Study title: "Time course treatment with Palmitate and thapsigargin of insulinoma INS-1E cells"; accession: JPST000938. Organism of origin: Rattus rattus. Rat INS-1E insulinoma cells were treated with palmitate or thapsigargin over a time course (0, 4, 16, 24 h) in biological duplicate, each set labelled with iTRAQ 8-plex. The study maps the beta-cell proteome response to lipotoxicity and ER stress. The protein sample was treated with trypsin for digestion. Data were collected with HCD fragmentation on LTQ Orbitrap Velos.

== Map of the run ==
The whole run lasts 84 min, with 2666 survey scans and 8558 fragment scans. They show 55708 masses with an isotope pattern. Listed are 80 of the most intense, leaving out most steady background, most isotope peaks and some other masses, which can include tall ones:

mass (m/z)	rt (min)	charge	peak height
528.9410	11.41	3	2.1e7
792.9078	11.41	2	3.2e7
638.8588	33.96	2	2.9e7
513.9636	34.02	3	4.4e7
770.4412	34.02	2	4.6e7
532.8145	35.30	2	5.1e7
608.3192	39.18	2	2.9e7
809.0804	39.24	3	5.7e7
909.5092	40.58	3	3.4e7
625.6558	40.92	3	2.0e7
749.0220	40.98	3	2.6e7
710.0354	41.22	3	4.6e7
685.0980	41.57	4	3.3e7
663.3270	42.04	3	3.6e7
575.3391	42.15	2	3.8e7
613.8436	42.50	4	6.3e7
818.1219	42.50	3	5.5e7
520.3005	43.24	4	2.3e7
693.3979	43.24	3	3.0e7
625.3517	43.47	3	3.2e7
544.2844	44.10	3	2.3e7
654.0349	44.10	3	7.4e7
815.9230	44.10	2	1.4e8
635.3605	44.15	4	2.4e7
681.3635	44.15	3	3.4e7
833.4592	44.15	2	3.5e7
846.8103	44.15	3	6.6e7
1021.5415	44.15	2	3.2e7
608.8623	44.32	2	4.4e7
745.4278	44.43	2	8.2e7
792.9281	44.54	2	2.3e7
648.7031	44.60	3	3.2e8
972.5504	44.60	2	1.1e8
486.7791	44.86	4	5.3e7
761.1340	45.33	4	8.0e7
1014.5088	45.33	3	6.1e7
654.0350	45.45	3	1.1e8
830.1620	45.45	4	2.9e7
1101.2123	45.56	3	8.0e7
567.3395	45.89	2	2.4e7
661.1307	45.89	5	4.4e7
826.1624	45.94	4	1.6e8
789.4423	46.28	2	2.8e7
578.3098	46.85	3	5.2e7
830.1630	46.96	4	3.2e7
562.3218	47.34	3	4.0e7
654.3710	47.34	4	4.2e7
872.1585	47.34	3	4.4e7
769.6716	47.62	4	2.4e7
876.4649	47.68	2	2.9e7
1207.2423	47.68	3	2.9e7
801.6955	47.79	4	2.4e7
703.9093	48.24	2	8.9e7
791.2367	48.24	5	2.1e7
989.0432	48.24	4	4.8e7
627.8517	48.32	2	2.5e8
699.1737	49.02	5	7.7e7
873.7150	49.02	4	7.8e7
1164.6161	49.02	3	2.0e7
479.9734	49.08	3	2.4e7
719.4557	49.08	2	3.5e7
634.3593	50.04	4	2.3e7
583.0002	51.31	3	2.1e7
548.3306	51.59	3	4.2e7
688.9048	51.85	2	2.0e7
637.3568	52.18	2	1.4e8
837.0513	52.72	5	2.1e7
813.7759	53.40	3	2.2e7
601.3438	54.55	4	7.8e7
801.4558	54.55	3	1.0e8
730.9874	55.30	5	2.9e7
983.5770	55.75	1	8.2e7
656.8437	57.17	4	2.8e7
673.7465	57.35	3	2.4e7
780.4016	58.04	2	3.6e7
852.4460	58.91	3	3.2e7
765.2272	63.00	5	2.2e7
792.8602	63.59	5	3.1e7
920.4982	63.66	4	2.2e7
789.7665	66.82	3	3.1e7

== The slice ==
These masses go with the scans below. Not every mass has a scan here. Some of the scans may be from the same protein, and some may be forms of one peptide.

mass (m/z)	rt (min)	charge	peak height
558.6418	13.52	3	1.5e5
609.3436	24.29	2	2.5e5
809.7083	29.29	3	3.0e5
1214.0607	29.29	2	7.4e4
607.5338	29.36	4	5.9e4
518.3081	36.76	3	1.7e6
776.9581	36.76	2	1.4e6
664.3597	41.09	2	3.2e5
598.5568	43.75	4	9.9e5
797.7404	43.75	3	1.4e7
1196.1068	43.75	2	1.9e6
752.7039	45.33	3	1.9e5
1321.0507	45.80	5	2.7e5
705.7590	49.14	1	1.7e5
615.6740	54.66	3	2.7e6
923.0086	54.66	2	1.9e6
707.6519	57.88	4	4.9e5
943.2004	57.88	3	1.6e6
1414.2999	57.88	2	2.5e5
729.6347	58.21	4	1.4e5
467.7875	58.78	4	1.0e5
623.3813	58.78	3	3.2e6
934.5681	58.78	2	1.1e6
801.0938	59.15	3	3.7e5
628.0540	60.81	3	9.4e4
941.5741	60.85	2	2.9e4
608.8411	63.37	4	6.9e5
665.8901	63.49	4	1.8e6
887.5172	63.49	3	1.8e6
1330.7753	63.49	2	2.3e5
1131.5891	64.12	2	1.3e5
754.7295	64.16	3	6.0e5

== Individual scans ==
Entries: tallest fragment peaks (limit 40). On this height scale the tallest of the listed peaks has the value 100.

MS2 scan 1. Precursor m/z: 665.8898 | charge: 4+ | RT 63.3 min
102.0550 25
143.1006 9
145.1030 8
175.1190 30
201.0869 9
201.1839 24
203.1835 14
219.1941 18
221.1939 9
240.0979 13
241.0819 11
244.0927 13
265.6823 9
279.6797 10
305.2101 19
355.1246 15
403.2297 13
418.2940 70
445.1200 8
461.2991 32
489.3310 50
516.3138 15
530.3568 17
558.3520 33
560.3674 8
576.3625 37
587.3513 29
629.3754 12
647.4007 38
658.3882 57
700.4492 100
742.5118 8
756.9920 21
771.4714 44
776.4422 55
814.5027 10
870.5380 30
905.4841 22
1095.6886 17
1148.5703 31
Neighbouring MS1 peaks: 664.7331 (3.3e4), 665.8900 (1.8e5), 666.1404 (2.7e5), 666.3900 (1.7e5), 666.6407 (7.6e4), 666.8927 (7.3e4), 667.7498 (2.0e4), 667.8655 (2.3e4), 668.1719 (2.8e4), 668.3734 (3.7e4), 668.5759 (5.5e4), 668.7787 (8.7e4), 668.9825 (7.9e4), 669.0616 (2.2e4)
Putative IDs:
- [+304.2054]-LASAEEQDLPK[+304.2054]VLAAIVER, very high
Peaks accounted for: 700.45 y10++, 418.29 b1, 658.39 y6, 776.44 b5, 489.33 b2, 771.47 y7, 647.40 b4, 576.36 b3, 558.35 b3-H2O, 1148.57 b8, 175.12 y1, 870.54 y8, 587.35 y5, 102.06 imm(E), 905.48 b6, 756.99 y11++, 305.21 tag ion, 530.36 int(PK[+304.2054]), 516.31 y4, 403.23 y3, 244.09 int(QD), 814.50 y12++, 201.09 int(AE), 742.51 int(LPK[+304.2054]V)

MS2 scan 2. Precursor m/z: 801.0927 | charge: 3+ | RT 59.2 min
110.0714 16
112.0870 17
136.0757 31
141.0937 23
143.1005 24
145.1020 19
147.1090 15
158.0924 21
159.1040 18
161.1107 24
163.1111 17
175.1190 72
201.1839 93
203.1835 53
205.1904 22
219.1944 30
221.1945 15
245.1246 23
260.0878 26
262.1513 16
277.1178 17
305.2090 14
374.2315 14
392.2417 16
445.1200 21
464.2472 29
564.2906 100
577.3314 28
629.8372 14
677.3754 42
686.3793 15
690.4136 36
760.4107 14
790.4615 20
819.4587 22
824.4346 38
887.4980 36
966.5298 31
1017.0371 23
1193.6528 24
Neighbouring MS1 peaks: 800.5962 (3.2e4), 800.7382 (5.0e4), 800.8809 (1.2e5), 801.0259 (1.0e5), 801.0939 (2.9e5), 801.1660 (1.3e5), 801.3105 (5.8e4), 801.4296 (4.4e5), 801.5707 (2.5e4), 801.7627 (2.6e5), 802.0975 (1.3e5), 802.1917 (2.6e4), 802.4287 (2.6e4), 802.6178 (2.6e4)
Putative IDs:
- [+304.2054]-SGDLLM[+15.9949]RDNLFEIITTSR, very high
Peaks accounted for: 564.29 b3, 175.12 y1, 677.38 b4, 690.41 y6, 966.53 y8, 464.25 y4, 577.33 y5, 1193.65 y10, 245.12 y2-NH3, 819.46 y7, 158.09 y1-NH3, 790.46 b5, 277.12 int(FE), 112.09 imm(R-NH3), 392.24 b1, 262.15 y2, 305.21 tag ion

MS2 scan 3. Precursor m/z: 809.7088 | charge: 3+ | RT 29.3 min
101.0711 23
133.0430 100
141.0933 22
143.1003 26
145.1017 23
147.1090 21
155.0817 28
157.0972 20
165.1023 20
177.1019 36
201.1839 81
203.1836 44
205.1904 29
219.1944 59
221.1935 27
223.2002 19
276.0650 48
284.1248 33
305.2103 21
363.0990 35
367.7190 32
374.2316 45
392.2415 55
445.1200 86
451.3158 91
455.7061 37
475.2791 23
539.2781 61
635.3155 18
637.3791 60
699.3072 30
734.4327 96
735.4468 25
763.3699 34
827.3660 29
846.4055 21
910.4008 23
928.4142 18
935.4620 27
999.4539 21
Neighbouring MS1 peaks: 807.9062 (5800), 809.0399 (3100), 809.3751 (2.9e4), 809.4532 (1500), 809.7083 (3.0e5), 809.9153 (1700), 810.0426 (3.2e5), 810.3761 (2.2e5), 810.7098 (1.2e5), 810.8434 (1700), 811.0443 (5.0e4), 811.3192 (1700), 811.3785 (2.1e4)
Putative IDs:
- [+304.2054]-SM[+15.9949]C[+57.0215]QTAQGFC[+57.0215]DSPGEK[+304.2054], very high
Peaks accounted for: 133.04 imm(C(cam)), 734.43 y4, 451.32 y1, 539.28 b2, 637.38 y3, 392.24 b1, 363.10 int(C[+57.0215]DS), 763.37 b4-CH4SO, 284.12 int(PGE), 367.72 y4++, 699.31 b3, 827.37 b4, 935.46 b6-CH4SO, 735.45 y4 isotope, 910.40 b5-H2O, 101.07 imm(Q), 475.28 b2-CH4SO, 305.21 tag ion, 999.45 b6, 928.41 b5, 635.32 b3-CH4SO

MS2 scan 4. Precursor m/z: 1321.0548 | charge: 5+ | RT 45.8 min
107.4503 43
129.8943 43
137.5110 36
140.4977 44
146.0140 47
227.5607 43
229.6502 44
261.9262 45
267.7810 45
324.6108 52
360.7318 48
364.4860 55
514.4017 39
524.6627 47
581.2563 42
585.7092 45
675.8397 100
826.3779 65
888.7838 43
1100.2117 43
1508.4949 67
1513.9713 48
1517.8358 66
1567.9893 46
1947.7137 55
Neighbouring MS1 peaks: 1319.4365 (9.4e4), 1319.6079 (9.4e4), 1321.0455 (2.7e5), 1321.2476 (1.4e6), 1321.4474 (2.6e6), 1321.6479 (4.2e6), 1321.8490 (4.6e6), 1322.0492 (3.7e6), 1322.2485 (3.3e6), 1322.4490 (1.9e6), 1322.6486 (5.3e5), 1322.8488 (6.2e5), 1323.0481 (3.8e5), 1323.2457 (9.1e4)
Putative IDs: none found

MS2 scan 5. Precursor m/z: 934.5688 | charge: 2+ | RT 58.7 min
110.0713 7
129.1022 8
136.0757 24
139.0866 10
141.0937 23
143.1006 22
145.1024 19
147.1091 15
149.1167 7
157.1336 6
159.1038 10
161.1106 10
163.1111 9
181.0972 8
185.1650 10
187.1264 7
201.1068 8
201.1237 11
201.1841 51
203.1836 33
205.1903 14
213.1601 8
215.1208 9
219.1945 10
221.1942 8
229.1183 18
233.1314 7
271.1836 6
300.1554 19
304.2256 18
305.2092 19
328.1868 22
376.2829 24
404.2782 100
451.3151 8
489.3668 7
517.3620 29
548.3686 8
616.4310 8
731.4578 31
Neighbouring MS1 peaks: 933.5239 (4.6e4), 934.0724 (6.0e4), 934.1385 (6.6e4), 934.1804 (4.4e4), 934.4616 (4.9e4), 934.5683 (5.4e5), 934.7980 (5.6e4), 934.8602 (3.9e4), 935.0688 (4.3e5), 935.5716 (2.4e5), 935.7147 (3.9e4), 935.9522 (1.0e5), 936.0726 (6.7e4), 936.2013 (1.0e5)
Putative IDs:
- [+304.2054]-VLVDLAIYEPK[+304.2054], very high
Peaks accounted for: 404.28 b1, 731.46 b4, 517.36 b2, 376.28 a1, 136.08 imm(Y), 328.19 int(LVD), 305.21 tag ion, 300.16 int(DLA), 548.37 y2, 616.43 b3, 451.32 y1, 489.37 a2

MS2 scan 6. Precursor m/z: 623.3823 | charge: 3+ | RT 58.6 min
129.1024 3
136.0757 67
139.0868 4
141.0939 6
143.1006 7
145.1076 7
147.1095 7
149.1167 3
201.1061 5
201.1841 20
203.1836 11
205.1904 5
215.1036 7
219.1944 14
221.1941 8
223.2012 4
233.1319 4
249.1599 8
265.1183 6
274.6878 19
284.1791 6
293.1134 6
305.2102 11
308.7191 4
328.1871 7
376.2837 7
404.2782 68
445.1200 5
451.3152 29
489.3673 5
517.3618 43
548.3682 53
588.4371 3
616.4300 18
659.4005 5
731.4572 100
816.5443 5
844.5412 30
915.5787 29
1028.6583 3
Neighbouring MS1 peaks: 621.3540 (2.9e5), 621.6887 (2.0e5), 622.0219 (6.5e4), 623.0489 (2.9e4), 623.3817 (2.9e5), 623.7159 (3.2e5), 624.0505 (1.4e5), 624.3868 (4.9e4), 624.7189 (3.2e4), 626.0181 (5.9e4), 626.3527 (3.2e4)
Same neutral mass as scan 5, in a different charge state and at about the same time. The peaks in common include scan 5's b1, b2, b3, b4, y1 and y2.
Putative IDs:
- [+304.2054]-VLVDLAIYEPK[+304.2054], very high
Peaks accounted for: 731.46 b4, 404.28 b1, 136.08 imm(Y), 548.37 y2, 517.36 b2, 844.54 b5, 451.32 y1, 915.58 b6, 274.69 y2++, 616.43 b3, 305.21 tag ion, 328.19 int(LVD), 376.28 a1, 215.10 int(VD), 265.12 int(YE-CO), 293.11 int(YE), 816.54 a5, 489.37 a2, 659.40 y3-H2O, 1028.66 b7, 588.44 a3

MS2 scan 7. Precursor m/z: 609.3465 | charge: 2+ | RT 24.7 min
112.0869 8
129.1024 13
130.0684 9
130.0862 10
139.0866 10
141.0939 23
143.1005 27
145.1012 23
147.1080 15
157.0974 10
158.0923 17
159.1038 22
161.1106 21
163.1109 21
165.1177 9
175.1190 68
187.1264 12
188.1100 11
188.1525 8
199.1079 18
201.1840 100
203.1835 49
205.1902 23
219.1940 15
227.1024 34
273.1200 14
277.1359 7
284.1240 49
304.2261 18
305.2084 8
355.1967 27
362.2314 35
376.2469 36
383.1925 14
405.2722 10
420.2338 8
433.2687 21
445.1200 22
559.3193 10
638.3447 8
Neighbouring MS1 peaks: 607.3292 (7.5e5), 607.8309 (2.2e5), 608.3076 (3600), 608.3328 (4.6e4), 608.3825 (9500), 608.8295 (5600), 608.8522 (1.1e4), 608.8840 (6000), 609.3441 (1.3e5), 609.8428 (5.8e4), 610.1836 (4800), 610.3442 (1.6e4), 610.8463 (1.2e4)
Putative IDs: unassigned

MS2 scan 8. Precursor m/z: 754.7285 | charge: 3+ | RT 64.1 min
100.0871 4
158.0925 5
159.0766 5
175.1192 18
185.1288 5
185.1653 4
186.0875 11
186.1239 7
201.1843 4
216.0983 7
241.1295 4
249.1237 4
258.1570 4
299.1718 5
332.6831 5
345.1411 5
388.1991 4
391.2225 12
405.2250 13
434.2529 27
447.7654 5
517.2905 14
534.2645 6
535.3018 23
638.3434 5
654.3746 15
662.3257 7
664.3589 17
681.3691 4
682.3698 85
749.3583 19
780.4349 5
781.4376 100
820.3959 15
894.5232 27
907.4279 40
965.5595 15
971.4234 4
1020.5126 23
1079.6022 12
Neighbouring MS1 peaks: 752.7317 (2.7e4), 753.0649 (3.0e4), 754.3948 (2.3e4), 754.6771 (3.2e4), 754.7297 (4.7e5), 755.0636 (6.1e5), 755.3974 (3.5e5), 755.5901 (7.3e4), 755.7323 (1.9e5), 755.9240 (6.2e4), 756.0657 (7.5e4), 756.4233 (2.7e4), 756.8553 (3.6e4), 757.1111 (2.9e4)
Putative IDs:
- [+304.2054]-ETFVIANVLSASQEFM[+15.9949]R, very high
Peaks accounted for: 781.44 b4, 682.37 b3, 907.43 y8-CH4SO, 434.25 b1, 894.52 b5, 1020.51 y9-CH4SO, 535.30 b2, 749.36 y6-CH4SO, 175.12 y1, 664.36 b3-H2O, 654.37 a3, 965.56 b6, 820.40 y7-CH4SO, 517.29 b2-H2O, 405.23 y3-CH4SO, 1079.60 b7, 186.09 int(AN), 216.10 int(SQ), 662.33 y5-CH4SO, 534.26 y4-CH4SO, 299.17 int(IAN), 158.09 y1-NH3, 345.14 int(SQE), 185.13 int(IA), 159.08 int(SA), 971.42 y8, 258.16 y2-CH4SO, 249.12 int(TF)

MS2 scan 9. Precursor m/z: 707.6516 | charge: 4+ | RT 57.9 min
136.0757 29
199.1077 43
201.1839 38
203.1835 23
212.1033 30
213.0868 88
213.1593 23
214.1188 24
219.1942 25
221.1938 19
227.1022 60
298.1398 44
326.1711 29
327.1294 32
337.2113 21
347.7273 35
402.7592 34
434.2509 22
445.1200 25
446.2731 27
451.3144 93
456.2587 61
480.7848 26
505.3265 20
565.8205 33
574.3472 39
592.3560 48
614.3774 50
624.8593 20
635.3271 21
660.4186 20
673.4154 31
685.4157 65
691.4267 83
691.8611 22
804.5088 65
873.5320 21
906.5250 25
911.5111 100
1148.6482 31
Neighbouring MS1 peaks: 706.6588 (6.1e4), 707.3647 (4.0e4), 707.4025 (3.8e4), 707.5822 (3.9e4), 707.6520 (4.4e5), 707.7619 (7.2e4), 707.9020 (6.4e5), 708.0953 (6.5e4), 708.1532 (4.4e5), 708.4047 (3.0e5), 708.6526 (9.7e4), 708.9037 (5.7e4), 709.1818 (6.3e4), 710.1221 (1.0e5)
Putative IDs:
- [+304.2054]-SLSVLSSSTVLVNPDIPEAYK[+304.2054], high
Peaks accounted for: 911.51 y5, 451.31 y1, 213.09 int(PD), 691.43 b4, 685.42 y3, 804.51 b5, 456.26 y5++, 227.10 int(PE), 614.38 y2, 592.36 b3, 298.14 int(PEA), 199.11 int(PE-CO), 574.35 b3-H2O, 327.13 int(NPD), 673.42 b4-H2O, 1148.65 b9-H2O, 212.10 int(NP), 136.08 imm(Y), 326.17 int(PDI), 214.12 int(VN), 213.16 int(VL), 873.53 b6-H2O, 505.33 b2

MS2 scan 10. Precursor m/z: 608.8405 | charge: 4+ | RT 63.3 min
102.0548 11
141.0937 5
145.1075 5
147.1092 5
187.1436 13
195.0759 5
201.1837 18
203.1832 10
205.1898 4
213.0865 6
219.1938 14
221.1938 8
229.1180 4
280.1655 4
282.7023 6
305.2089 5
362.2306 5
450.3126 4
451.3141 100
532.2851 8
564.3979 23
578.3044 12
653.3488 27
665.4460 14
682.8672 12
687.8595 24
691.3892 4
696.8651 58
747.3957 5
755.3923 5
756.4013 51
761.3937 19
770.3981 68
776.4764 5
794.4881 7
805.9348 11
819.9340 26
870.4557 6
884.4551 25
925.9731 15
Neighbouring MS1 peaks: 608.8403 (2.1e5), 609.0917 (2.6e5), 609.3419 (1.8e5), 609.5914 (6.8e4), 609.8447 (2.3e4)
Putative IDs:
- [+304.2054]-GSELSERIESFVETLK[+304.2054], very high
Peaks accounted for: 451.31 y1, 770.40 b11++, 696.87 b10++, 653.35 b9++, 819.93 b12++, 884.46 b13++, 687.86 b10-H2O++, 564.40 y2, 761.39 b11-H2O++, 925.97 b14-H2O++, 665.45 y3, 578.30 b3, 102.05 imm(E), 532.29 b7++, 794.49 y4, 282.70 y2++, 362.23 b1, 305.21 tag ion, 776.48 y4-H2O, 691.39 b4, 229.12 int(VE)

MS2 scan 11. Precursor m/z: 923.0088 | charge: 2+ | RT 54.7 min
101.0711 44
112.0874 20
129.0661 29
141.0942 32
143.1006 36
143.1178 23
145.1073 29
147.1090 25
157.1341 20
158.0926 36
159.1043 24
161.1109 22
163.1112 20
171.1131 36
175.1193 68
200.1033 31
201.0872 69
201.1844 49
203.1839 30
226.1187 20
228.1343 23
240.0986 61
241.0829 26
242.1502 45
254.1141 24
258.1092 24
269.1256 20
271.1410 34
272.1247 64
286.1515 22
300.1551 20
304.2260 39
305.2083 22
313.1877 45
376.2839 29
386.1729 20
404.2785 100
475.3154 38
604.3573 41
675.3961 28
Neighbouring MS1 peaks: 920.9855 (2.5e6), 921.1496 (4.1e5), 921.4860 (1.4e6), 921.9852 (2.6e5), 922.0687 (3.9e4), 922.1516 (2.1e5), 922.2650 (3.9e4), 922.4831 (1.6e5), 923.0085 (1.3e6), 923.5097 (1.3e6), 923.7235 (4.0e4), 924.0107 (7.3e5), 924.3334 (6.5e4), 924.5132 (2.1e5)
Putative IDs:
- [+304.2054]-VAEAIQAAVQEQQR, high
Peaks accounted for: 404.28 b1, 175.12 y1, 272.12 int(AEA), 242.15 int(AAV), 313.19 int(AIQ), 101.07 imm(Q), 604.36 b3, 475.32 b2, 158.09 y1-NH3, 271.14 int(QAA), 376.28 a1, 675.40 b4, 254.11 int(AEA-H2O), 305.21 tag ion, 286.15 y2-NH3, 112.09 imm(R-NH3)

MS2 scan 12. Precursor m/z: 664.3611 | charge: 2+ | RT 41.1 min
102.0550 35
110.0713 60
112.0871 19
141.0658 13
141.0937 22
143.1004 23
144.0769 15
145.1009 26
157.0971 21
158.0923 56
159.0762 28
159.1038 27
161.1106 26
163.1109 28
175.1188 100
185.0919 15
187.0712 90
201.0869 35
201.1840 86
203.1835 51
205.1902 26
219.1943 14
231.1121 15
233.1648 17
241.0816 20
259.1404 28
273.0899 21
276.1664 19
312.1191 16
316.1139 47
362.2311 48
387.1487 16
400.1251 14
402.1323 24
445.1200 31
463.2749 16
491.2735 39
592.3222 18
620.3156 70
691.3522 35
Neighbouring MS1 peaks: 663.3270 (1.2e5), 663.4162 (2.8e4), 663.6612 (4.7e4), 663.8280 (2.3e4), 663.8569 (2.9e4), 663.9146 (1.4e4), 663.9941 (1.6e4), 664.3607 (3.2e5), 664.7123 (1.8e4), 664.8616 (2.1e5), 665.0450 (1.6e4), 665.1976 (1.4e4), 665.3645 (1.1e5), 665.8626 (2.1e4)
Putative IDs:
- [+304.2054]-GEEALFTTR, very high
Peaks accounted for: 175.12 y1, 620.32 b3, 158.09 y1-NH3, 362.23 b1, 491.27 b2, 102.06 imm(E), 691.35 b4, 259.14 y2-NH3, 112.09 imm(R-NH3), 276.17 y2, 592.32 a3, 463.27 a2

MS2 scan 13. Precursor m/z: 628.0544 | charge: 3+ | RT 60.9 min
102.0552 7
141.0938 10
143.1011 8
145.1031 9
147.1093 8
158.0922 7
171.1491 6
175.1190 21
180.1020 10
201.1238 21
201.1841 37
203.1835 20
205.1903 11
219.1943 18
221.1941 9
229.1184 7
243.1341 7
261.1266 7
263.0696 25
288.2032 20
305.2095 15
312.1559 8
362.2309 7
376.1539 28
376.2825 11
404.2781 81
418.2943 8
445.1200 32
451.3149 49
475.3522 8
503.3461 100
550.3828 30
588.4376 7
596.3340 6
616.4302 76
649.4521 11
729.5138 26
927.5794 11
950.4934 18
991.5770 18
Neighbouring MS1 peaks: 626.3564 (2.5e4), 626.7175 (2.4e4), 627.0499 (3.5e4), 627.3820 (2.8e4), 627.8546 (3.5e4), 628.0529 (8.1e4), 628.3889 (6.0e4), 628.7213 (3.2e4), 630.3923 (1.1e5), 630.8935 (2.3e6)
Putative IDs:
- [+304.2054]-VVILM[+15.9949]DLEVVK[+304.2054], very high
Peaks accounted for: 503.35 b2, 404.28 b1, 616.43 b3, 451.31 y1, 550.38 y2, 376.15 int(LM[+15.9949]D), 729.51 b4, 263.07 int(M[+15.9949]D), 201.12 int(DL-CO), 991.58 b6, 305.21 tag ion, 927.58 b6-CH4SO, 376.28 a1, 649.45 y3, 475.35 a2, 229.12 int(DL), 243.13 int(LE), 588.44 a3, 261.13 int(LM[+15.9949]), 102.06 imm(E)

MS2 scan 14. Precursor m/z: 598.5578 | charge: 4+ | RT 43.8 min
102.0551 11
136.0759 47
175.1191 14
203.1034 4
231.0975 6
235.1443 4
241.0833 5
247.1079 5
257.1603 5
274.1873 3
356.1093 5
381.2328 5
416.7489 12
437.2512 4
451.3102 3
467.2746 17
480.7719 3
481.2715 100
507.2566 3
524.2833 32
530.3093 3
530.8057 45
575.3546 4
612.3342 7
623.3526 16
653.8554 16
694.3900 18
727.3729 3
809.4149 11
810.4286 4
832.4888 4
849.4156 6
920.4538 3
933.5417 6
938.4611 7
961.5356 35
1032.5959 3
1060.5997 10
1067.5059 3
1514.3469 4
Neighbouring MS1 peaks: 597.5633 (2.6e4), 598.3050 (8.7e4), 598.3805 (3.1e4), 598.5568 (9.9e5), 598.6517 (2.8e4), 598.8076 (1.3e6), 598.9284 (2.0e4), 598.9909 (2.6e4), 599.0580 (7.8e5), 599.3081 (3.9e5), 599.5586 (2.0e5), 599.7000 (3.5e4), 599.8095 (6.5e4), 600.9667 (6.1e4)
Putative IDs:
- [+304.2054]-RGGVSAEVYTEEDAVSYVR, very high
Peaks accounted for: 481.27 b7++, 136.08 imm(Y), 530.81 b8++, 961.54 b7, 524.28 y4, 694.39 y6, 653.86 b10-H2O++, 623.35 y5, 175.12 y1, 416.75 b6++, 809.41 y7, 102.06 imm(E), 1060.60 b8, 612.33 b9++, 938.46 y8, 849.42 b13++, 231.10 int(TE), 933.54 a7, 381.23 b5++, 257.16 y2-NH3, 575.35 b3, 203.10 int(TE-CO), 810.43 y7 isotope, 437.25 y3, 832.49 b6, 727.37 b11++, 920.45 y8-H2O, 1032.60 a8, 507.26 y4-NH3, 1067.51 y9, 274.19 y2

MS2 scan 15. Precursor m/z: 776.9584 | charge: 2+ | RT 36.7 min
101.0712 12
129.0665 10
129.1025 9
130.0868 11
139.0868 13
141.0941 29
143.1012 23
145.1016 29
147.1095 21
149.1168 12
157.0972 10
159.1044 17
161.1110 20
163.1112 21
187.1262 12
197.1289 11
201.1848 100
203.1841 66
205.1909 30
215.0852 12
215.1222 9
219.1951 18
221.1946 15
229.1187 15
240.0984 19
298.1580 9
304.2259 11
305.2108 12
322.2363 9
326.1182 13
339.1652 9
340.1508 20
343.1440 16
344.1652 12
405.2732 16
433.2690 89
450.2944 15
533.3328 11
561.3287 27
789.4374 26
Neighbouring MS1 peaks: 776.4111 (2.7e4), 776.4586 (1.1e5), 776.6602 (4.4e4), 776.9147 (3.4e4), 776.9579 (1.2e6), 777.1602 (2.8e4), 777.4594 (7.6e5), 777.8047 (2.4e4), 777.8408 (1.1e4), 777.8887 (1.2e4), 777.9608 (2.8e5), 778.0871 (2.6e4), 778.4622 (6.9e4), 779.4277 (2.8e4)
Putative IDs:
- [+304.2054]-QQLDAIEK[+304.2054], high
Peaks accounted for: 433.27 b1, 561.33 b2, 789.44 b4, 405.27 a1, 305.21 tag ion, 101.07 imm(Q), 533.33 a2

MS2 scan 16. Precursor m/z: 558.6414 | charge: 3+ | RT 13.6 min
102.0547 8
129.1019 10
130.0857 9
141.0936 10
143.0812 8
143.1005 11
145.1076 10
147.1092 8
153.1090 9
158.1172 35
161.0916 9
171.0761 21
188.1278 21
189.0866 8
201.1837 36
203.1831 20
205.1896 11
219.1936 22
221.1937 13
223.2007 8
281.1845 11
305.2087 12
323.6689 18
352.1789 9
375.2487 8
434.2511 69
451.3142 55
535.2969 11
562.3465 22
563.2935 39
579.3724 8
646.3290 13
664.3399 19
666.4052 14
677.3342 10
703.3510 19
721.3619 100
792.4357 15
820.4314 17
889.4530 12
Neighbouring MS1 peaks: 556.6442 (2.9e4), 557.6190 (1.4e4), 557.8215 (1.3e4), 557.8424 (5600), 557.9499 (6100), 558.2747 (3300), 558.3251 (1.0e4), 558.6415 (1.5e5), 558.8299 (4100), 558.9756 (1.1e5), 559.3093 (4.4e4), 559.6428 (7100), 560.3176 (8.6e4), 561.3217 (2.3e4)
Putative IDs: none found

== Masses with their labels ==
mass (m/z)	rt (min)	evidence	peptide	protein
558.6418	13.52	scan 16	no label	-
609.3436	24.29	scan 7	no label	-
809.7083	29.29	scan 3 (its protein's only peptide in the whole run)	[+304.2054]-SM[+15.9949]C[+57.0215]QTAQGFC[+57.0215]DSPGEK[+304.2054]	Vps51 (rests on one peptide)
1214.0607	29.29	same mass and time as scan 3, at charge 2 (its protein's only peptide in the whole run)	[+304.2054]-SM[+15.9949]C[+57.0215]QTAQGFC[+57.0215]DSPGEK[+304.2054]	Vps51 (rests on one peptide)
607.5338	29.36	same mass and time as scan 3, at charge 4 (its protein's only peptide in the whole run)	[+304.2054]-SM[+15.9949]C[+57.0215]QTAQGFC[+57.0215]DSPGEK[+304.2054]	Vps51 (rests on one peptide)
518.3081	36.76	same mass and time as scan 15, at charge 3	[+304.2054]-QQLDAIEK[+304.2054]	Ccdc91
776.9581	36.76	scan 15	[+304.2054]-QQLDAIEK[+304.2054]	Ccdc91
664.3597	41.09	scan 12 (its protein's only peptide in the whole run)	[+304.2054]-GEEALFTTR	Sec62 (rests on one peptide)
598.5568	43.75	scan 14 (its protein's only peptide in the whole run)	[+304.2054]-RGGVSAEVYTEEDAVSYVR	Prkar1b (rests on one peptide)
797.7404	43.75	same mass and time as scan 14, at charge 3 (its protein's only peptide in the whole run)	[+304.2054]-RGGVSAEVYTEEDAVSYVR	Prkar1b (rests on one peptide)
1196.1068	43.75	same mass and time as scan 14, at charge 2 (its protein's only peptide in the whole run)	[+304.2054]-RGGVSAEVYTEEDAVSYVR	Prkar1b (rests on one peptide)
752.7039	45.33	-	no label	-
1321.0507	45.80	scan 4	no label	-
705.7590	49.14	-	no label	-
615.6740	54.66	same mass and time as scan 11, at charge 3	[+304.2054]-VAEAIQAAVQEQQR	Ccdc91
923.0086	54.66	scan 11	[+304.2054]-VAEAIQAAVQEQQR	Ccdc91
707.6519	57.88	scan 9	[+304.2054]-SLSVLSSSTVLVNPDIPEAYK[+304.2054]	Rpa1
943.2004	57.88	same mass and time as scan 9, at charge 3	[+304.2054]-SLSVLSSSTVLVNPDIPEAYK[+304.2054]	Rpa1
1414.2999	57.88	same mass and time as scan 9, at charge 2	[+304.2054]-SLSVLSSSTVLVNPDIPEAYK[+304.2054]	Rpa1
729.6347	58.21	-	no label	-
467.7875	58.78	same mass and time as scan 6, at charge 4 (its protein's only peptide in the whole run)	[+304.2054]-VLVDLAIYEPK[+304.2054]	Mrpl20 (rests on one peptide)
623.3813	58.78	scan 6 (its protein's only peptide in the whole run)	[+304.2054]-VLVDLAIYEPK[+304.2054]	Mrpl20 (rests on one peptide)
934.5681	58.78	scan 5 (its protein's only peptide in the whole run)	[+304.2054]-VLVDLAIYEPK[+304.2054]	Mrpl20 (rests on one peptide)
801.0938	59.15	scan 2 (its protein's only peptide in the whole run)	[+304.2054]-SGDLLM[+15.9949]RDNLFEIITTSR	Plekha2 (rests on one peptide)
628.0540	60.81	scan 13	[+304.2054]-VVILM[+15.9949]DLEVVK[+304.2054]	Rpa1
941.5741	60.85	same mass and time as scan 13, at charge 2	[+304.2054]-VVILM[+15.9949]DLEVVK[+304.2054]	Rpa1
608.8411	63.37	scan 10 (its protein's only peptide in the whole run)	[+304.2054]-GSELSERIESFVETLK[+304.2054]	Eif2b2 (rests on one peptide)
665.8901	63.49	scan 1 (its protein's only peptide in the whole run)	[+304.2054]-LASAEEQDLPK[+304.2054]VLAAIVER	Pgm3 (rests on one peptide)
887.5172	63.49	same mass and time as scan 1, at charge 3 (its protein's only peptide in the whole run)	[+304.2054]-LASAEEQDLPK[+304.2054]VLAAIVER	Pgm3 (rests on one peptide)
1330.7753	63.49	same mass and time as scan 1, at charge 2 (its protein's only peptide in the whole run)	[+304.2054]-LASAEEQDLPK[+304.2054]VLAAIVER	Pgm3 (rests on one peptide)
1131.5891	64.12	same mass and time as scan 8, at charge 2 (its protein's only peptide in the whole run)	[+304.2054]-ETFVIANVLSASQEFM[+15.9949]R	Rnf213 (rests on one peptide)
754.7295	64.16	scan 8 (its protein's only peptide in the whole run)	[+304.2054]-ETFVIANVLSASQEFM[+15.9949]R	Rnf213 (rests on one peptide)

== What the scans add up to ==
- Scans 9 and 13: 2 peptides of Replication protein A subunit (Rpa1, Q7TP21, Rattus norvegicus). These scans cover residues 80-90 and 377-397 of its 680 residues.
- Scans 11 and 15: 2 peptides of Coiled-coil domain-containing protein 91 (Ccdc91, Q6AY97, Rattus norvegicus). These scans cover residues 228-235 and 352-365 of its 442 residues.